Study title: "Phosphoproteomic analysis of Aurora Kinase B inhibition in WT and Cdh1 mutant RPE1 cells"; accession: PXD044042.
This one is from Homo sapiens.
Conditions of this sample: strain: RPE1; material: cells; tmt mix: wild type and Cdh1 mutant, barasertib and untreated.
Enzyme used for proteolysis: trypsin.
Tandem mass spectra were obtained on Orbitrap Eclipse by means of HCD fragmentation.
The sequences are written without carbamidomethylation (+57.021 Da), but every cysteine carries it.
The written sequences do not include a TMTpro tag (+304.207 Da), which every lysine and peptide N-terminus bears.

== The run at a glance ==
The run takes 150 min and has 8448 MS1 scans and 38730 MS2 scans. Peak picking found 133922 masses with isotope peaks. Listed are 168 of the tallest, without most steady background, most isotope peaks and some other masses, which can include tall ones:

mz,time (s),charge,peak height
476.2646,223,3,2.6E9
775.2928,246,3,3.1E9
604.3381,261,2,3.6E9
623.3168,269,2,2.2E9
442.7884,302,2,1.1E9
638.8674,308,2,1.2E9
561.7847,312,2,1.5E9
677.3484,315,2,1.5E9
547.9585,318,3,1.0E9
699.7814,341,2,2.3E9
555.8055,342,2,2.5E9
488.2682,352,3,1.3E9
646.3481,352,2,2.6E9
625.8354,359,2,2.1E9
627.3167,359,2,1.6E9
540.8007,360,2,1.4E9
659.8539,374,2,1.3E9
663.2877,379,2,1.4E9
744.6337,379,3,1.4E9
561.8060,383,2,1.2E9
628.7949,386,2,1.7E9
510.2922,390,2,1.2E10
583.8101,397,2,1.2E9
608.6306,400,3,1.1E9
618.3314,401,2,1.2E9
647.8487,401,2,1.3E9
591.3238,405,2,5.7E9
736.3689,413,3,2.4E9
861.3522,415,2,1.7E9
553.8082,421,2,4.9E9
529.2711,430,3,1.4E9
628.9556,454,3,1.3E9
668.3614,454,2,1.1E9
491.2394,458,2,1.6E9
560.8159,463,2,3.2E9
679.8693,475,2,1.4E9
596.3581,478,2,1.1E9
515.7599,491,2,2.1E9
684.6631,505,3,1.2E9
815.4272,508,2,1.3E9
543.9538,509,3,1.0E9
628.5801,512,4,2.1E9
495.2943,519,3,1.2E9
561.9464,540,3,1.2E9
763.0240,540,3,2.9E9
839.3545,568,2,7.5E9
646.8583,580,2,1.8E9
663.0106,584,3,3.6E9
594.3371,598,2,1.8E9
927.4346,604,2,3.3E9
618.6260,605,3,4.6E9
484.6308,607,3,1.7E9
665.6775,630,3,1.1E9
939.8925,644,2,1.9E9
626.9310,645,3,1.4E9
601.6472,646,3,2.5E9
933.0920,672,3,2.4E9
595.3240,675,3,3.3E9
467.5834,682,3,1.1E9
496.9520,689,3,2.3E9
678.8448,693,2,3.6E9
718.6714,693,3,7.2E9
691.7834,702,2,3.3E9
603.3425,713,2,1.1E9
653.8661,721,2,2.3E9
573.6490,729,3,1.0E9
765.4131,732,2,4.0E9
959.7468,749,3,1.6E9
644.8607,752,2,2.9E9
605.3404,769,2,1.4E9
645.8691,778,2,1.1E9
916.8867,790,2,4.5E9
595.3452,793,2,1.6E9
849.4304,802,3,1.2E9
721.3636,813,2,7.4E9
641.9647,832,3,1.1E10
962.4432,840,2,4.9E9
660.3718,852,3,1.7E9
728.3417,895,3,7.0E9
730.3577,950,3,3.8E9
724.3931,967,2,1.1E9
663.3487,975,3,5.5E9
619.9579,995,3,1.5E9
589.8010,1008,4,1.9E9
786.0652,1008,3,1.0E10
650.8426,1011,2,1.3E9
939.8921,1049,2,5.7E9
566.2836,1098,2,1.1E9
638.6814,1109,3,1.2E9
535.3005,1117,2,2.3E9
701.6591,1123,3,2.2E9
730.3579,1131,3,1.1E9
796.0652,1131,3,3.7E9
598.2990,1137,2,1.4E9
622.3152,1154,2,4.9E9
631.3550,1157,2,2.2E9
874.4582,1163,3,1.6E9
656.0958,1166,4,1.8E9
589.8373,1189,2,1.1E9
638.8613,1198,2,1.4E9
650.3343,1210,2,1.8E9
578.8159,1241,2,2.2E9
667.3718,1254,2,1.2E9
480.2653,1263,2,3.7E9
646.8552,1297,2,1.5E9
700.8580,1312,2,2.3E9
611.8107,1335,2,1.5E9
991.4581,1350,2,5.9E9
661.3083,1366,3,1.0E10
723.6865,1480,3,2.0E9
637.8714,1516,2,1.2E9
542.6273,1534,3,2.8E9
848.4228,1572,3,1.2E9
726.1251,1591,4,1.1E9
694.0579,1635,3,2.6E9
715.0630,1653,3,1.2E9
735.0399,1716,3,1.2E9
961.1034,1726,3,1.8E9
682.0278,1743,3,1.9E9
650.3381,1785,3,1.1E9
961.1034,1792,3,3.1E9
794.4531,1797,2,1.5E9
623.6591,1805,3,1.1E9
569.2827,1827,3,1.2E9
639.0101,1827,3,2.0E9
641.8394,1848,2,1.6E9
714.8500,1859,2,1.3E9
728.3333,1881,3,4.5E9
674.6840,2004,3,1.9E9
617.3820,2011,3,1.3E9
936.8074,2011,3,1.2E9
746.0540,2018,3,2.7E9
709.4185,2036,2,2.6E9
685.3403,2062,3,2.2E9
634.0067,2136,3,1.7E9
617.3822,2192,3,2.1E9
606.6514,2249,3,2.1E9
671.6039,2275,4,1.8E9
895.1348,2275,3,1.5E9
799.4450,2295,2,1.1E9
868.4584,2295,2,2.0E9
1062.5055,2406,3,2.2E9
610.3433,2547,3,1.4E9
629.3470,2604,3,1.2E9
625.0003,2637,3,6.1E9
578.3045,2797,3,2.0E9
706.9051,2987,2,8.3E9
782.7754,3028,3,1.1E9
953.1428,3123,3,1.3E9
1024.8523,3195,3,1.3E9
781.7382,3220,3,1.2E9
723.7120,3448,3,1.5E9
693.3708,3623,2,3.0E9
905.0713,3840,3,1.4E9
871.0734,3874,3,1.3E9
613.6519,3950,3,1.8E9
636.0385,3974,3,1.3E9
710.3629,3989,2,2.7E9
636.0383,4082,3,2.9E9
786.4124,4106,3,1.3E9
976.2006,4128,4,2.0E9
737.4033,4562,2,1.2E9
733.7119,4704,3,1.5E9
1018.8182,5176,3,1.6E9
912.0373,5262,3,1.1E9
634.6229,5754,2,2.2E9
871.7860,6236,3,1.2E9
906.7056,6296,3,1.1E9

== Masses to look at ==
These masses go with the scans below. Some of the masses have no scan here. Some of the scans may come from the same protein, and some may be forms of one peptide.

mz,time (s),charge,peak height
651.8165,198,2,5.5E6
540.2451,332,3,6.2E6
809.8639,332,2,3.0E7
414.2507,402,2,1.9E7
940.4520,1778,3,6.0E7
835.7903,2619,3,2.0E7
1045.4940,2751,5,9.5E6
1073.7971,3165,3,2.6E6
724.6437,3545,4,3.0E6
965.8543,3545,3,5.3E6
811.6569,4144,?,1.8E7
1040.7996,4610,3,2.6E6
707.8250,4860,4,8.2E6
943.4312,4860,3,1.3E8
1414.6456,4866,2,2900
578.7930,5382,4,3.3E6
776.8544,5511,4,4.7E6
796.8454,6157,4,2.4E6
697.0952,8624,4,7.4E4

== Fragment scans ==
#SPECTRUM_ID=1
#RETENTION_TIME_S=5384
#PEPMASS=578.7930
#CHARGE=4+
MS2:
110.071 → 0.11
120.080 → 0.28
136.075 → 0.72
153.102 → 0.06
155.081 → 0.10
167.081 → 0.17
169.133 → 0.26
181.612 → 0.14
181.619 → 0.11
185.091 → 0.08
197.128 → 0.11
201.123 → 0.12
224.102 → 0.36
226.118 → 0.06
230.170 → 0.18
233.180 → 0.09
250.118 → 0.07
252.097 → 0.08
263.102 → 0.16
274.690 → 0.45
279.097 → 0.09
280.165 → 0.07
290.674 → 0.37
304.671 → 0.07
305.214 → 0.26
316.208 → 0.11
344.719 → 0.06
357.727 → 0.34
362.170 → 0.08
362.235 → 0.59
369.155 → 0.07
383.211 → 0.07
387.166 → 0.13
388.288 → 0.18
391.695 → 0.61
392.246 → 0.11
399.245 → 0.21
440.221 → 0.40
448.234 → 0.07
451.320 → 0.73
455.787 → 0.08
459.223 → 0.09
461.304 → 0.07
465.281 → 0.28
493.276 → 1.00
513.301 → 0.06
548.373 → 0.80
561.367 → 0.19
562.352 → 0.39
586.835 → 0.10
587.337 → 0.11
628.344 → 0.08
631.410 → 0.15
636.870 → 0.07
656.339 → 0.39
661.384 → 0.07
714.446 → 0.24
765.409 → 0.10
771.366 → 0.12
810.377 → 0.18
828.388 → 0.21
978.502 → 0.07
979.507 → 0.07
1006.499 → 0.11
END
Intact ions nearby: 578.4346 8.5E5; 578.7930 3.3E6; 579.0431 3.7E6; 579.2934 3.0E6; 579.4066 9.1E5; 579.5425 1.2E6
Identified fragments: 451.32 y1 +K, 548.37 y2 +P, 274.69 y2^2+, 362.24 b1 +G, 493.28 b2 +M, 656.34 b3 +Y, 771.37 b4 +D, 828.39 b5 +G, 631.41 y3-98, 316.21 y3-98^2+, 810.38 b5-18, 1006.50 b7-18, 465.28 a2, 628.34 a3, 155.08 int. GP, 169.13 int. PV-28, 197.13 int. PV, 279.10 int. YD, 136.08 Y immonium, 305.21 cleaved tag
Peptide: GMYDGPVYEVPAT[+79.9663]PK
Est. probability: 0.98

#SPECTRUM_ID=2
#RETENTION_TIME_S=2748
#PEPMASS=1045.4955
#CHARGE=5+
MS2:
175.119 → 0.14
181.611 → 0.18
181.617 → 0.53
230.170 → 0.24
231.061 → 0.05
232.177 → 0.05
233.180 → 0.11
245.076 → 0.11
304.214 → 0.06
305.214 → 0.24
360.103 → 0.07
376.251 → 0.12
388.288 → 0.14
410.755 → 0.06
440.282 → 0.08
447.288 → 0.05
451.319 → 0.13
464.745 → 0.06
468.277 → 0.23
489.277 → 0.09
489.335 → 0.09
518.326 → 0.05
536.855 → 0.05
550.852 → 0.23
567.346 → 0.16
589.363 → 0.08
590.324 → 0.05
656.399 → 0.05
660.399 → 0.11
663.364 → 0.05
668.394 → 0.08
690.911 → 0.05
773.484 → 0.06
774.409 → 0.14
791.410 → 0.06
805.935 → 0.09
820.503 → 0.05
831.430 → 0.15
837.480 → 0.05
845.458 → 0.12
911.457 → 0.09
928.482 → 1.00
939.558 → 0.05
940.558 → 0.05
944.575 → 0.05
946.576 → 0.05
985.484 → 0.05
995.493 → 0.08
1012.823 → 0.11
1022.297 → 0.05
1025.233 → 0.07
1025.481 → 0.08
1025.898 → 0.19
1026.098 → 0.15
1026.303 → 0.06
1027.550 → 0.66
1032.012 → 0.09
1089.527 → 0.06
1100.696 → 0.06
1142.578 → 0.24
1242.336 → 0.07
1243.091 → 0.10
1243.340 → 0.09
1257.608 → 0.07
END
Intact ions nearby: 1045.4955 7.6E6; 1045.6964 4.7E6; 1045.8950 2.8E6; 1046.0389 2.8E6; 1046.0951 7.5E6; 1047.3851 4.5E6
Identified fragments: 175.12 y1 +R, 489.28 y5, 590.32 y6 +T, 774.41 y8 +PS, 831.43 y9 +G, 928.48 y10 +P, 464.75 y10^2+, 1027.55 y11 +V, 1142.58 y12 +D, 1257.61 y13 +D, 845.46 y14^2+ +K, 1032.01 y17^2+ +EED, 1089.53 y18^2+ +D, 468.28 b1 +Y, 567.35 b2 +V, 668.39 b3 +T, 1100.70 b4 +K, 550.85 b4^2+, 656.40 b6^2+ +PN, 911.46 y10-17, 690.91 b7-98^2+, 805.94 b9-98^2+, 985.48 b12-98^2+, 440.28 a1, 231.06 int. DD, 245.08 int. DE, 360.10 int. DDE, 663.36 int. DKD, 305.21 cleaved tag
Peptide: YVTKPNS[+79.9663]DDEDDGDEKEDDEEDKDDVPGPSTGGSLR selected as M+1
Est. probability: 0.99

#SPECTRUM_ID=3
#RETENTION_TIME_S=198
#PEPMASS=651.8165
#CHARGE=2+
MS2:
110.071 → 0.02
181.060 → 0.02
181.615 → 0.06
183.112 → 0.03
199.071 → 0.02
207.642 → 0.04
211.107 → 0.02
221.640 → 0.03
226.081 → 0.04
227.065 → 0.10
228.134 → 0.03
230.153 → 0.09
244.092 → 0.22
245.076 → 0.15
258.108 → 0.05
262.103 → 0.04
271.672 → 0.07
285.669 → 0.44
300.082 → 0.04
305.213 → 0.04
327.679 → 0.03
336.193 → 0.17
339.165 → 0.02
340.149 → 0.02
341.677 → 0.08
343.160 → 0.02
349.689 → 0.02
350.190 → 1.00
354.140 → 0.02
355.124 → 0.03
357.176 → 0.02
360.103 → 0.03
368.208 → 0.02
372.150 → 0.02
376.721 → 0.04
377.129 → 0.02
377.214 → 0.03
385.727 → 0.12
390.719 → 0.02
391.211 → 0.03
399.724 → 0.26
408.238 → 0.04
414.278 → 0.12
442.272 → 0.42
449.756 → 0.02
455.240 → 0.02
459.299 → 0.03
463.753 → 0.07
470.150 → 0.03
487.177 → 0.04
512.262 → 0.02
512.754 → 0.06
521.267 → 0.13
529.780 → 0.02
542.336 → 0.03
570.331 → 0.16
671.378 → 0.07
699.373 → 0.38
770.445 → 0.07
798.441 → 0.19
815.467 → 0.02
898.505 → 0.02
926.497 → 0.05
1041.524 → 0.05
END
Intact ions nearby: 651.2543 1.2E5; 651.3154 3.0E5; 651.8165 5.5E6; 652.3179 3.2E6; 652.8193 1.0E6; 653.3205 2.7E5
Identified fragments: 262.10 y2 +QD, 377.13 y3 +D, 442.27 b1 +H, 570.33 b2 +Q, 699.37 b3 +E, 798.44 b4 +V, 399.72 b4^2+, 926.50 b5 +Q, 463.75 b5^2+, 1041.52 b6 +D, 521.27 b6^2+, 244.09 y2-18, 245.08 y2-17, 360.10 y3-17, 487.18 y4-18, 390.72 b4-18^2+, 391.21 b4-17^2+, 455.24 b5-17^2+, 512.26 b6-18^2+, 512.75 b6-17^2+, 414.28 a1, 542.34 a2, 671.38 a3, 770.45 a4, 898.51 a5, 228.13 int. VQ, 258.11 int. QE, 339.17 int. QEV-18, 343.16 int. VQD, 357.18 int. QEV, 372.15 int. QDQ, 110.07 H immonium, 305.21 cleaved tag
Peptide: HQEVQDQD
Est. probability: 0.99

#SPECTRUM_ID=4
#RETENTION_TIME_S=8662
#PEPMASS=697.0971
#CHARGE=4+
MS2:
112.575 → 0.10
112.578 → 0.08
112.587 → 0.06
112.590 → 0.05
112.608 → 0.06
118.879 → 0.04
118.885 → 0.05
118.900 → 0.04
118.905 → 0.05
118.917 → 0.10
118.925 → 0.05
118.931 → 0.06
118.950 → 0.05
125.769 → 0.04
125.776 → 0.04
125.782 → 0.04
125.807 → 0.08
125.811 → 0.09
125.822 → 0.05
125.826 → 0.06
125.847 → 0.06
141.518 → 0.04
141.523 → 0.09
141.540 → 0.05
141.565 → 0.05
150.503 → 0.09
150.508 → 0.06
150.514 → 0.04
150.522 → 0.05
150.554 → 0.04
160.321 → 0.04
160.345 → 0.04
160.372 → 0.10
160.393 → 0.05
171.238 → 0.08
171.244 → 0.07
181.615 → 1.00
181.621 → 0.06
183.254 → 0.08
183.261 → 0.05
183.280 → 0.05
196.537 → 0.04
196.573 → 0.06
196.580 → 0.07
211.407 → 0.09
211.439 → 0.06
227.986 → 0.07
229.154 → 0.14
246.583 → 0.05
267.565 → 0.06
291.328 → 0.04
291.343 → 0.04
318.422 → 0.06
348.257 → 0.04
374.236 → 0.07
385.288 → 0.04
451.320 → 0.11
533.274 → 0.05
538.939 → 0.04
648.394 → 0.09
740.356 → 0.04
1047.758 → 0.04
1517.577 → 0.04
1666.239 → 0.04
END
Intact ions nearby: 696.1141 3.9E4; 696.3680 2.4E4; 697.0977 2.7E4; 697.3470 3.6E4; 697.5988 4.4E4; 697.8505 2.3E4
Identified fragments: no ion series assigned
Peptide: unidentified

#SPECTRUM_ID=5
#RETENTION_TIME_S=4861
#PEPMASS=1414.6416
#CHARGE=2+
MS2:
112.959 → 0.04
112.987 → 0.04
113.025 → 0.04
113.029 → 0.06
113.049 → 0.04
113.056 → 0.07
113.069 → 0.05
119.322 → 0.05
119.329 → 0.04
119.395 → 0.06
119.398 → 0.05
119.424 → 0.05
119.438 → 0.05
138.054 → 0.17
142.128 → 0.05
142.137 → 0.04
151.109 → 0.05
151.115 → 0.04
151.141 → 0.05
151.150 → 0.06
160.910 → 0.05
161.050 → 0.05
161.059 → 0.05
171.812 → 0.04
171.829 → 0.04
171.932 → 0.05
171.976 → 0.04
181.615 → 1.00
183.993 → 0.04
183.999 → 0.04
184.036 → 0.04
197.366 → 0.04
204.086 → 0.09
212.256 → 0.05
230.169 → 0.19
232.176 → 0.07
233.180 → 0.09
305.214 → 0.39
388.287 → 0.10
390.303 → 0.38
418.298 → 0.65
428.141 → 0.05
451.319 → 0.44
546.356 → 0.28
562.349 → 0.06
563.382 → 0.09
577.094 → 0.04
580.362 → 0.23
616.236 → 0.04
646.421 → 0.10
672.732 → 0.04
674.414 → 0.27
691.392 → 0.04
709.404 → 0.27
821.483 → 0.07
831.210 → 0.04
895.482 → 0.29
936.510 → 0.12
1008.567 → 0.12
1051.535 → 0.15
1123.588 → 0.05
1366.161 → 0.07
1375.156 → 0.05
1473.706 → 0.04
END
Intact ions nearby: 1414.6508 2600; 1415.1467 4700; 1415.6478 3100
Identified fragments: 451.32 y1 +K, 580.36 y2 +E, 709.40 y3 +E, 895.48 y4 +W, 1008.57 y5 +I, 1123.59 y6 +D, 418.30 b1 +I, 546.36 b2 +Q, 674.41 b3 +Q, 821.48 b4 +F, 936.51 b5 +D, 1051.54 b6 +D, 562.35 y2-18, 691.39 y3-18, 390.30 a1, 646.42 a3, 305.21 cleaved tag
Peptide: IQQFDDGGS[+79.9663]DEEDIWEEK
Est. probability: 0.99

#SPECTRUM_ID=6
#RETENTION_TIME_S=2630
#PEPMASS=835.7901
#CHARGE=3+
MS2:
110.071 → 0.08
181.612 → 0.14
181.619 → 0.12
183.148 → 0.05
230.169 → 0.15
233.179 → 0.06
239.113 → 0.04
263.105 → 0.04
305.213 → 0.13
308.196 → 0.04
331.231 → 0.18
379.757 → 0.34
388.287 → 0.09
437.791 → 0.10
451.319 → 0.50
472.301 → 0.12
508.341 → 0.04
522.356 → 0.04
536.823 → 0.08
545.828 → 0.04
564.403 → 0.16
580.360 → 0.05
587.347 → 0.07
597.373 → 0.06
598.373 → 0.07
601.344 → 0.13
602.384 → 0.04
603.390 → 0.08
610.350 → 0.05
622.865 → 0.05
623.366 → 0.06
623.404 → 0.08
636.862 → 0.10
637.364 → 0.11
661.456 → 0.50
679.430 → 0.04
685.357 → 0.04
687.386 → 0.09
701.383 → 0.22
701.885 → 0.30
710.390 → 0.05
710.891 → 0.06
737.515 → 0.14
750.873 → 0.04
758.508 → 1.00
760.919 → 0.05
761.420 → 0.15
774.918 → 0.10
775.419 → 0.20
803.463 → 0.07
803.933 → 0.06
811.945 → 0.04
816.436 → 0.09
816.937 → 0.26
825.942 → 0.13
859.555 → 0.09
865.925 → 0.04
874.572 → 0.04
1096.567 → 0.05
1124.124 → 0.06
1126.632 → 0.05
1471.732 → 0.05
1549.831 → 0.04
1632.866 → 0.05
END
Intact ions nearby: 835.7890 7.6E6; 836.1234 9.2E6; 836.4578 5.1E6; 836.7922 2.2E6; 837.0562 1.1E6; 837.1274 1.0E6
Identified fragments: 451.32 y1 +K, 564.40 y2 +L, 661.46 y3 +P, 331.23 y3^2+, 758.51 y4 +P, 379.76 y4^2+, 859.56 y5 +T, 737.52 b1 +K, 874.57 b2 +H, 437.79 b2^2+, 472.30 b3-98^2+, 536.82 b4-98^2+, 601.34 b5-98^2+, 636.86 b6-98^2+, 701.38 b7-98^2+, 774.92 b8-98^2+, 308.20 int. PPL, 110.07 H immonium, 305.21 cleaved tag, 637.36 b6-98^2+ 13C, 701.89 b7-98^2+ 13C
Peptide: KHS[+79.9663]EEAEFTPPLK
Est. probability: 0.99

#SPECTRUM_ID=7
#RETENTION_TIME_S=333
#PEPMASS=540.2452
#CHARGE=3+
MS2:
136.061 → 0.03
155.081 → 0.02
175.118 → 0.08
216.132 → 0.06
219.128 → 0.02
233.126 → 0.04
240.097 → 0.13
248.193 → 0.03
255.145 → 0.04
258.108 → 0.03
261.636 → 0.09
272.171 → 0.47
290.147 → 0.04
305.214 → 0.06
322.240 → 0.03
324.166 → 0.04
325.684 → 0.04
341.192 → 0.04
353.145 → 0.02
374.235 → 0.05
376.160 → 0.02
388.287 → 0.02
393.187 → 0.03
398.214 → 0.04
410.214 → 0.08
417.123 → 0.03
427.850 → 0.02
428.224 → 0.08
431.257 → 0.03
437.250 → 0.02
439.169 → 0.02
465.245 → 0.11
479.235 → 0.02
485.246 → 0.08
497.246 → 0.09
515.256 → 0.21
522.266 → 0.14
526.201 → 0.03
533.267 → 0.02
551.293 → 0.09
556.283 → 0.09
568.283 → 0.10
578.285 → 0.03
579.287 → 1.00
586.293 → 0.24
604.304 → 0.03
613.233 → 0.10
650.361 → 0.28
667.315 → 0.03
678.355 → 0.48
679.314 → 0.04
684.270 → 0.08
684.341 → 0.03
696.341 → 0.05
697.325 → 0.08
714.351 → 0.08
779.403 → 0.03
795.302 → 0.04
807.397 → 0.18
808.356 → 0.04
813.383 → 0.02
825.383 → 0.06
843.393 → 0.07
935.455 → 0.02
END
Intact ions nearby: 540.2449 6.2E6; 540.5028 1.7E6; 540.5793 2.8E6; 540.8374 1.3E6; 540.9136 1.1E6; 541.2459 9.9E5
Identified fragments: 175.12 y1 +R, 272.17 y2 +P, 439.17 y3 +S[+79.9663], 526.20 y4 +S, 613.23 y5 +S, 684.27 y6 +A, 465.25 b1 +C, 522.27 b2 +G, 579.29 b3 +G, 678.36 b4 +V, 807.40 b5 +E, 935.46 b6 +Q, 255.15 y2-17, 341.19 y3-98, 428.22 y4-98, 515.26 y5-98, 586.29 y6-98, 714.35 y7-98, 795.30 y7-17, 843.39 y8-98, 437.25 a1, 551.29 a3, 650.36 a4, 779.40 a5, 240.10 int. EQ-18, 258.11 int. EQ, 305.21 cleaved tag
Peptide: CGGVEQASSS[+79.9663]PR
Est. probability: 0.99

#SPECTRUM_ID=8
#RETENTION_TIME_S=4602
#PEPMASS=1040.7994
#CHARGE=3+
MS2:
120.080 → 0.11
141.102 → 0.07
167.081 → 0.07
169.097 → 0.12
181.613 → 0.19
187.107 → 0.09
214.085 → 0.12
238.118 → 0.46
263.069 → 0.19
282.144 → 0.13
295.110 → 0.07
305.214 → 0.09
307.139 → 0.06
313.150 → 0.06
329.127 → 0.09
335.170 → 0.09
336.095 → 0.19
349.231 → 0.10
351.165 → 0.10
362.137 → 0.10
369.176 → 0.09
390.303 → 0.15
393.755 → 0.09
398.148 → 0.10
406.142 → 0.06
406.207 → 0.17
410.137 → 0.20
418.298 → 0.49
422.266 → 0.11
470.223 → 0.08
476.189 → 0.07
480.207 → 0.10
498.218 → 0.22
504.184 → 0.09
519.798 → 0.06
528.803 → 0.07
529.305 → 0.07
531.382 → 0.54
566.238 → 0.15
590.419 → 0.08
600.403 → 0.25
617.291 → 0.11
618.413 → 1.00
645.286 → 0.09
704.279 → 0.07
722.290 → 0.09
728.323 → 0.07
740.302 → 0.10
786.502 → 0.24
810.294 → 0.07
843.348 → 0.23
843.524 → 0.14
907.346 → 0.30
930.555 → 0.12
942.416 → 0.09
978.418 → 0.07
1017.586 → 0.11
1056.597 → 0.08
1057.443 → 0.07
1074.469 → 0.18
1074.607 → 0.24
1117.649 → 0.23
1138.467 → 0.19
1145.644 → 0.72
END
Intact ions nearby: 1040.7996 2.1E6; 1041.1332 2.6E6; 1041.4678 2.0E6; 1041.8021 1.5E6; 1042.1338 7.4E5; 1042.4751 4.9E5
Identified fragments: 1138.47 y10, 418.30 b1 +L, 531.38 b2 +L, 618.41 b3 +S, 786.50 b5 +PA, 843.52 b6 +G, 930.56 b7 +S, 1017.59 b8 +S, 1074.61 b9 +G, 1145.64 b10 +A, 1074.47 y10-64, 600.40 b3-18, 1056.60 b9-18, 390.30 a1, 590.42 a3, 1117.65 a10, 141.10 int. PA-28, 169.10 int. PA, 263.07 int. M[+15.9949]D, 282.14 int. SPP, 295.11 int. FM[+15.9949], 313.15 int. SPAG, 329.13 int. PAC, 336.10 int. PAS[+79.9663], 362.14 int. M[+15.9949]DV, 369.18 int. SSPP, 410.14 int. FM[+15.9949]D, 498.22 int. PPSSE, 504.18 int. PAS[+79.9663]PA, 645.29 int. PPSSEF, 120.08 F immonium, 305.21 cleaved tag
Peptide: LLSPAGSSGAPAS[+79.9663]PACSSPPSSEFM[+15.9949]DVN
Est. probability: 0.45
Lower-ranked matches: LLSPAGSSGAPASPACSS[+79.9663]PPSSEFM[+15.9949]DVN, 0.35; LLSPAGSSGAPASPACS[+79.9663]SPPSSEFM[+15.9949]DVN, 0.05
These differ only in where the modification sits.

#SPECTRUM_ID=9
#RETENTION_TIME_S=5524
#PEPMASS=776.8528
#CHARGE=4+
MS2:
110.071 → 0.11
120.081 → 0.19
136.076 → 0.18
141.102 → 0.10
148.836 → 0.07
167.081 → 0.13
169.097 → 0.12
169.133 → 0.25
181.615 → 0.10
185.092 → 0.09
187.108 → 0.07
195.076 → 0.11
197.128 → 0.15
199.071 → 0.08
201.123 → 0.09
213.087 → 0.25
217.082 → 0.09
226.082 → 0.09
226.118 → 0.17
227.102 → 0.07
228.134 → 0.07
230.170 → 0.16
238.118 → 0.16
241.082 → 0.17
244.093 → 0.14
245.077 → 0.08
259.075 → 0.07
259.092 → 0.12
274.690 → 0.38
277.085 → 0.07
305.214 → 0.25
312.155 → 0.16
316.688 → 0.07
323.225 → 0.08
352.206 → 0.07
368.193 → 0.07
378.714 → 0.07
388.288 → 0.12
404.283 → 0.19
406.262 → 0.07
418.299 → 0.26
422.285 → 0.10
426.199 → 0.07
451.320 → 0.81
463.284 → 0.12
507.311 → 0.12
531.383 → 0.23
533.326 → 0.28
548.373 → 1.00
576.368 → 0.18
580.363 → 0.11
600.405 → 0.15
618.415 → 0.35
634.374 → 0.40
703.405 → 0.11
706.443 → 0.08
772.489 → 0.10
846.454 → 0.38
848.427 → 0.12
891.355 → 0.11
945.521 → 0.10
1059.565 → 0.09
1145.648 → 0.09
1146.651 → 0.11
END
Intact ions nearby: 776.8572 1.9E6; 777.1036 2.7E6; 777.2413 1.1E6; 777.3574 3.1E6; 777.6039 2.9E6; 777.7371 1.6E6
Identified fragments: 418.30 b1 +L, 531.38 b2 +L, 618.42 b3 +S, 1145.65 b10, 600.41 b3-18, 120.08 F immonium, 305.21 cleaved tag, 1146.65 b10 13C
Peptide: LLSPAGSSGAPAS[+79.9663]PACSSPPSSEFMDVN
Est. probability: 0.20
Lower-ranked matches: LLSPAGSSGAPASPACSS[+79.9663]PPSSEFMDVN, 0.15; LLSPAGSSGAPASPACSSPPS[+79.9663]SEFMDVN, 0.10; LLSPAGSSGAPASPACSSPPSS[+79.9663]EFMDVN, 0.05
These differ only in where the modification sits.

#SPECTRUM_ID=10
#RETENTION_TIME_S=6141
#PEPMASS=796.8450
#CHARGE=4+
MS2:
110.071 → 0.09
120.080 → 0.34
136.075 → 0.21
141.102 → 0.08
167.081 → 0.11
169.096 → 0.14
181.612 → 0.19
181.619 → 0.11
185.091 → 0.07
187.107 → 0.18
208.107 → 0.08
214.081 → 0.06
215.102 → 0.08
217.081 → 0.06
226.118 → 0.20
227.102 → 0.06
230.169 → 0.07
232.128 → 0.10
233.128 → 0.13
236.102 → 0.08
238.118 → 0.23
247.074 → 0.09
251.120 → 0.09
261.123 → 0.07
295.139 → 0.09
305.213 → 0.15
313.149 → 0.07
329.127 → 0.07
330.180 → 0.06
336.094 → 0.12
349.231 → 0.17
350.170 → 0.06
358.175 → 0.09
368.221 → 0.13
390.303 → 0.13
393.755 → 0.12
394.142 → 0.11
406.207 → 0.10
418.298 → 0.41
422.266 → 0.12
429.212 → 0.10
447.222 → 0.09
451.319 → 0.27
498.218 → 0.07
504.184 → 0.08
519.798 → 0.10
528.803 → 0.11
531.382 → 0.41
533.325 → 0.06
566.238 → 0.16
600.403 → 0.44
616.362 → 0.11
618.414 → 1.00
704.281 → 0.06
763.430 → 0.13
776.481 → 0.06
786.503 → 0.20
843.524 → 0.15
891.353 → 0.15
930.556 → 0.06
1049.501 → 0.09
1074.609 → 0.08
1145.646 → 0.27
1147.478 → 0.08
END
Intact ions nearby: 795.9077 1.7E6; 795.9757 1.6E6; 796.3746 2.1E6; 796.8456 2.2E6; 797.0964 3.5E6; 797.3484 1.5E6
Identified fragments: 232.13 y2 +VN, 418.30 b1 +L, 531.38 b2 +L, 618.41 b3 +S, 786.50 b5 +PA, 843.52 b6 +G, 930.56 b7 +S, 1074.61 b9 +SG, 1145.65 b10 +A, 215.10 y2-17, 600.40 b3-18, 390.30 a1, 226.12 int. PAG, 313.15 int. SPAG, 329.13 int. PAC, 336.09 int. PAS[+79.9663], 394.14 int. FMD, 498.22 int. PPSSE, 504.18 int. PAS[+79.9663]PA, 120.08 F immonium, 305.21 cleaved tag
Peptide: LLSPAGSSGAPAS[+79.9663]PACSS[+79.9663]PPSSEFMDVN
Est. probability: 0.25
Lower-ranked matches: LLSPAGSSGAPAS[+79.9663]PACSSPPS[+79.9663]SEFMDVN, 0.10; LLSPAGSSGAPASPACSS[+79.9663]PPS[+79.9663]SEFMDVN, 0.10; LLSPAGSSGAPASPACSS[+79.9663]PPSS[+79.9663]EFMDVN, 0.10
These differ only in where the modification sits.

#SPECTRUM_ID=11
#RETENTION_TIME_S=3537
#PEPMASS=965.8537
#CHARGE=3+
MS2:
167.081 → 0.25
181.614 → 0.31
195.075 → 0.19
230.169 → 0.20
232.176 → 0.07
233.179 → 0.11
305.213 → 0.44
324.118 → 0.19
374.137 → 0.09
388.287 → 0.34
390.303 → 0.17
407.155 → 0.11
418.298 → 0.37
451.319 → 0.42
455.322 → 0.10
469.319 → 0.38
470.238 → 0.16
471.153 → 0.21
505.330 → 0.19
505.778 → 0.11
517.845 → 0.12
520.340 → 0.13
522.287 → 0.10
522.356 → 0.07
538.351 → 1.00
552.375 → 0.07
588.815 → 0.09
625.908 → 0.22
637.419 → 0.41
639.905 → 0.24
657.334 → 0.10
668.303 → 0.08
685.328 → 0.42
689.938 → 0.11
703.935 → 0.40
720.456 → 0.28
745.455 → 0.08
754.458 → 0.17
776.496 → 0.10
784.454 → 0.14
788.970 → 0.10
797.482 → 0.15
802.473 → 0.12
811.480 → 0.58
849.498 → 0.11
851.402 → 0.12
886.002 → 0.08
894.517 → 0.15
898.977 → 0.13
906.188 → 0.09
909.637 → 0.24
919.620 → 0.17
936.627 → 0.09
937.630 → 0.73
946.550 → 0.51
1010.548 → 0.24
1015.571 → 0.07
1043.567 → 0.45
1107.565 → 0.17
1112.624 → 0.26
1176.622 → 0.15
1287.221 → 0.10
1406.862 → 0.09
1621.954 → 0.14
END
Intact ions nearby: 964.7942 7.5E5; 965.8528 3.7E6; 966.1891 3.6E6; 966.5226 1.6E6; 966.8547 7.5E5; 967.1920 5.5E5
Identified fragments: 451.32 y1 +K, 538.35 y2 +S, 637.42 y3 +V, 784.45 y4 +M[+15.9949], 1010.55 y6 +PE, 505.78 y6^2+, 418.30 b1 +L, 505.33 b2 +S, 937.63 b3 +K, 469.32 b3^2+, 517.85 b4^2+ +P, 639.91 b6^2+ +PF, 1406.86 b7 +Q, 703.94 b7^2+, 754.46 b8^2+ +T, 1621.95 b9 +N, 811.48 b9^2+, 520.34 y2-18, 720.46 y4-64, 849.50 y5-64, 946.55 y6-64, 1176.62 y8-98, 588.82 y8-98^2+, 919.62 b3-18, 745.46 b8-18^2+, 802.47 b9-18^2+, 894.52 b11-98^2+, 390.30 a1, 909.64 a3, 374.14 int. PEM[+15.9949], 470.24 int. PPFQ, 685.33 int. PPFQTN, 305.21 cleaved tag
Peptide: LSKPPFQTNPS[+79.9663]PEM[+15.9949]VSK
Est. probability: 0.99

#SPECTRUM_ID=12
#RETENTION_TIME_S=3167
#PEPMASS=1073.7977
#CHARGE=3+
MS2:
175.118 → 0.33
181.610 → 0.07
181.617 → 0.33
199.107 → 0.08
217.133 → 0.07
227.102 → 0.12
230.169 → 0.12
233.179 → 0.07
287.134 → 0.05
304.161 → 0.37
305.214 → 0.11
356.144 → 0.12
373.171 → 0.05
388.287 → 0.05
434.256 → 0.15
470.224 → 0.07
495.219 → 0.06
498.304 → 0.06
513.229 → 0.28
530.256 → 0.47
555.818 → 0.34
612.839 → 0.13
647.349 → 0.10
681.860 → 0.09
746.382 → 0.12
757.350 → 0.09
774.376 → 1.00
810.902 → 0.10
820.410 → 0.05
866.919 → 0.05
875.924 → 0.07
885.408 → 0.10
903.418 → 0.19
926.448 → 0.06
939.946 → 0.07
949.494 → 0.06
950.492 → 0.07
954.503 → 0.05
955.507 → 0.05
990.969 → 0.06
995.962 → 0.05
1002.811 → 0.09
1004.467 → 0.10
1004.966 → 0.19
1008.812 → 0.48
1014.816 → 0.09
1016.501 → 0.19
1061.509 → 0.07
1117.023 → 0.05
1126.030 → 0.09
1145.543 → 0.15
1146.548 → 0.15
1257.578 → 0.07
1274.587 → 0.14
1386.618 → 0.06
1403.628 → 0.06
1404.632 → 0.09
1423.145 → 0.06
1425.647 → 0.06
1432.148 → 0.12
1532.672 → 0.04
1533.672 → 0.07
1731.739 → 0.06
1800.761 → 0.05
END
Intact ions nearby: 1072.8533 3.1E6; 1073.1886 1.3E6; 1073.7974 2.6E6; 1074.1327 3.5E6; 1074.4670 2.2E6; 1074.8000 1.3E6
Identified fragments: 175.12 y1 +R, 304.16 y2 +E, 530.26 y4 +PE, 774.38 y6 +PF, 903.42 y7 +E, 1016.50 y8 +I, 1145.54 y9 +E, 1274.59 y10 +E, 1403.63 y11 +E, 1532.67 y12 +E, 434.26 b1 +E, 498.30 b3^2+ +KE, 555.82 b4^2+ +D, 612.84 b5^2+ +N, 287.13 y2-17, 513.23 y4-17, 757.35 y6-17, 885.41 y7-18, 647.35 b6-98^2+, 199.11 int. EP-28, 227.10 int. EP, 356.14 int. PEE, 305.21 cleaved tag, 1146.55 y9 13C, 1404.63 y11 13C, 1533.67 y12 13C
Peptide: EKEDNS[+79.9663]S[+79.9663]EEEEEIEPFPEER
Est. probability: 0.99

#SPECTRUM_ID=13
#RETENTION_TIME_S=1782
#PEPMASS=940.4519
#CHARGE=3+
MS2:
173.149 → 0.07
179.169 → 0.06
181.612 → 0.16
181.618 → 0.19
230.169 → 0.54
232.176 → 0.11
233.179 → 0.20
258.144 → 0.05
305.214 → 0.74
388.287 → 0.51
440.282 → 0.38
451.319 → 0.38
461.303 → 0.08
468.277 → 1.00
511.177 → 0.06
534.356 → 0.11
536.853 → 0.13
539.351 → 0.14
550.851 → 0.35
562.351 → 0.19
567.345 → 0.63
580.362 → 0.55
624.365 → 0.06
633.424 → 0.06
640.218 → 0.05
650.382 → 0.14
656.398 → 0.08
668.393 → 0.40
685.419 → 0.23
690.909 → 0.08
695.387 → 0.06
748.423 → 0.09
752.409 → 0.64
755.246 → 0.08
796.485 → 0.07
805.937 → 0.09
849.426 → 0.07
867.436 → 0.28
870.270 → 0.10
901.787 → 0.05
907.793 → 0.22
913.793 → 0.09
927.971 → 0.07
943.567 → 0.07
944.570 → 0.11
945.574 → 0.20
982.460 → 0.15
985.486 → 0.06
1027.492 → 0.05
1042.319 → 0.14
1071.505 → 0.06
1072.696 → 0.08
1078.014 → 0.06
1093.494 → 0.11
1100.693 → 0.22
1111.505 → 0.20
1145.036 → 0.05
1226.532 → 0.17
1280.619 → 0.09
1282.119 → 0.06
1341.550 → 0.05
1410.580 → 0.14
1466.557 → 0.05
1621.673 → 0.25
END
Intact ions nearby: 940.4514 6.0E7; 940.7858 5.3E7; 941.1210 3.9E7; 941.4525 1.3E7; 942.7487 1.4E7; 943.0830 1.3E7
Identified fragments: 451.32 y1 +K, 580.36 y2 +E, 695.39 y3 +D, 752.41 y4 +G, 867.44 y5 +D, 982.46 y6 +D, 1111.51 y7 +E, 1226.53 y8 +D, 1341.55 y9 +D, 468.28 b1 +Y, 567.35 b2 +V, 668.39 b3 +T, 1100.69 b4 +K, 550.85 b4^2+, 656.40 b6^2+ +PN, 562.35 y2-18, 849.43 y5-18, 1093.49 y7-18, 1410.58 y10-98, 1621.67 y12-98, 1027.49 y13-98^2+, 1078.01 y14-98^2+, 650.38 b3-18, 690.91 b7-98^2+, 748.42 b8-98^2+, 805.94 b9-98^2+, 927.97 b11-98^2+, 985.49 b12-98^2+, 1071.51 b14-98^2+, 440.28 a1, 539.35 a2, 1072.70 a4, 907.79 precursor-98^3+, 534.36 int. TK, 633.42 int. VTK, 305.21 cleaved tag
Peptide: YVTKPNS[+79.9663]DDEDDGDEK
Est. probability: 0.99

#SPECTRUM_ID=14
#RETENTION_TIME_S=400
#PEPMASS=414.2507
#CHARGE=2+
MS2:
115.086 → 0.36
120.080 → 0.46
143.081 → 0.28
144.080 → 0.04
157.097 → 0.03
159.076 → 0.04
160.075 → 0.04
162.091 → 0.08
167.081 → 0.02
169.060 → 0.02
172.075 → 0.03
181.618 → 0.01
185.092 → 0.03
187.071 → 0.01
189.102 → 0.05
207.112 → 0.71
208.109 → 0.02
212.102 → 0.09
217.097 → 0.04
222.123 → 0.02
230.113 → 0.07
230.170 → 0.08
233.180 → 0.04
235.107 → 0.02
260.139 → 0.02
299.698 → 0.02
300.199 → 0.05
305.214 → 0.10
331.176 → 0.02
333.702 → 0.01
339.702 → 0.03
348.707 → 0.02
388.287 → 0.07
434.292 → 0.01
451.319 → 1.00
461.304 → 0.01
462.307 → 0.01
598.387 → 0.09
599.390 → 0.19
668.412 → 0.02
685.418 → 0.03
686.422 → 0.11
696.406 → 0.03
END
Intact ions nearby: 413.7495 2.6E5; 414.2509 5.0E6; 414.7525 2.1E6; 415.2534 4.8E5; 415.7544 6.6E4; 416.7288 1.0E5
Identified fragments: no ion series assigned
Peptide: unidentified

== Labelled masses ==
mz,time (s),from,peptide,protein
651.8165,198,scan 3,HQEVQDQD,POLR1F
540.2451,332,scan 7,CGGVEQASSS[+79.9663]PR,ZMYM4
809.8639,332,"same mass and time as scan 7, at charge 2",CGGVEQASSS[+79.9663]PR,ZMYM4
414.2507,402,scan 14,unknown,-
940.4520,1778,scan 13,YVTKPNS[+79.9663]DDEDDGDEK,USP11
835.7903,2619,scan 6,KHS[+79.9663]EEAEFTPPLK,POLR1F
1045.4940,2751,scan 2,YVTKPNS[+79.9663]DDEDDGDEKEDDEEDKDDVPGPSTGGSLR selected as M+1,USP11
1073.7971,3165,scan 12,EKEDNS[+79.9663]S[+79.9663]EEEEEIEPFPEER,ARID4B
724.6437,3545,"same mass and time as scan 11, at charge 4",LSKPPFQTNPS[+79.9663]PEM[+15.9949]VSK,ARID4B
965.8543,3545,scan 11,LSKPPFQTNPS[+79.9663]PEM[+15.9949]VSK,ARID4B
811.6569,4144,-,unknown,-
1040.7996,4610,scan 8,LLSPAGSSGAPAS[+79.9663]PACSSPPSSEFM[+15.9949]DVN (site uncertain),USP11
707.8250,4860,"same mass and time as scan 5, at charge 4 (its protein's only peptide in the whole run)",IQQFDDGGS[+79.9663]DEEDIWEEK,PPP6R3 (rests on one peptide)
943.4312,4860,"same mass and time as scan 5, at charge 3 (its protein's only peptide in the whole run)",IQQFDDGGS[+79.9663]DEEDIWEEK,PPP6R3 (rests on one peptide)
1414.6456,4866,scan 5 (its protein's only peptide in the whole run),IQQFDDGGS[+79.9663]DEEDIWEEK,PPP6R3 (rests on one peptide)
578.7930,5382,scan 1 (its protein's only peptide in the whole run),GMYDGPVYEVPAT[+79.9663]PK,CRMP1 (rests on one peptide)
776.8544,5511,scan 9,LLSPAGSSGAPAS[+79.9663]PACSSPPSSEFMDVN (only a guess),"USP11, if the peptide is right"
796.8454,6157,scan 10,LLSPAGSSGAPAS[+79.9663]PACSS[+79.9663]PPSSEFMDVN (only a guess),"USP11, if the peptide is right"
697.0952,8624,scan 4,unknown,-

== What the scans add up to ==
- Scans 2, 8 and 13: 3 peptides of Ubiquitin carboxyl-terminal hydrolase 11 (USP11, P51784). These scans cover residues 642-677 and 936-963 of its 963 residues. Scans 9 and 10 may belong here too.
- Scans 3 and 6: 2 peptides of DNA-directed RNA polymerase I subunit RPA43 (POLR1F, Q3B726). These scans cover residues 284-291 and 314-326 of its 338 residues.
- Scans 11 and 12: 2 peptides of AT-rich interactive domain-containing protein 4B (ARID4B, Q4LE39). These scans cover residues 290-309 and 665-681 of its 1312 residues.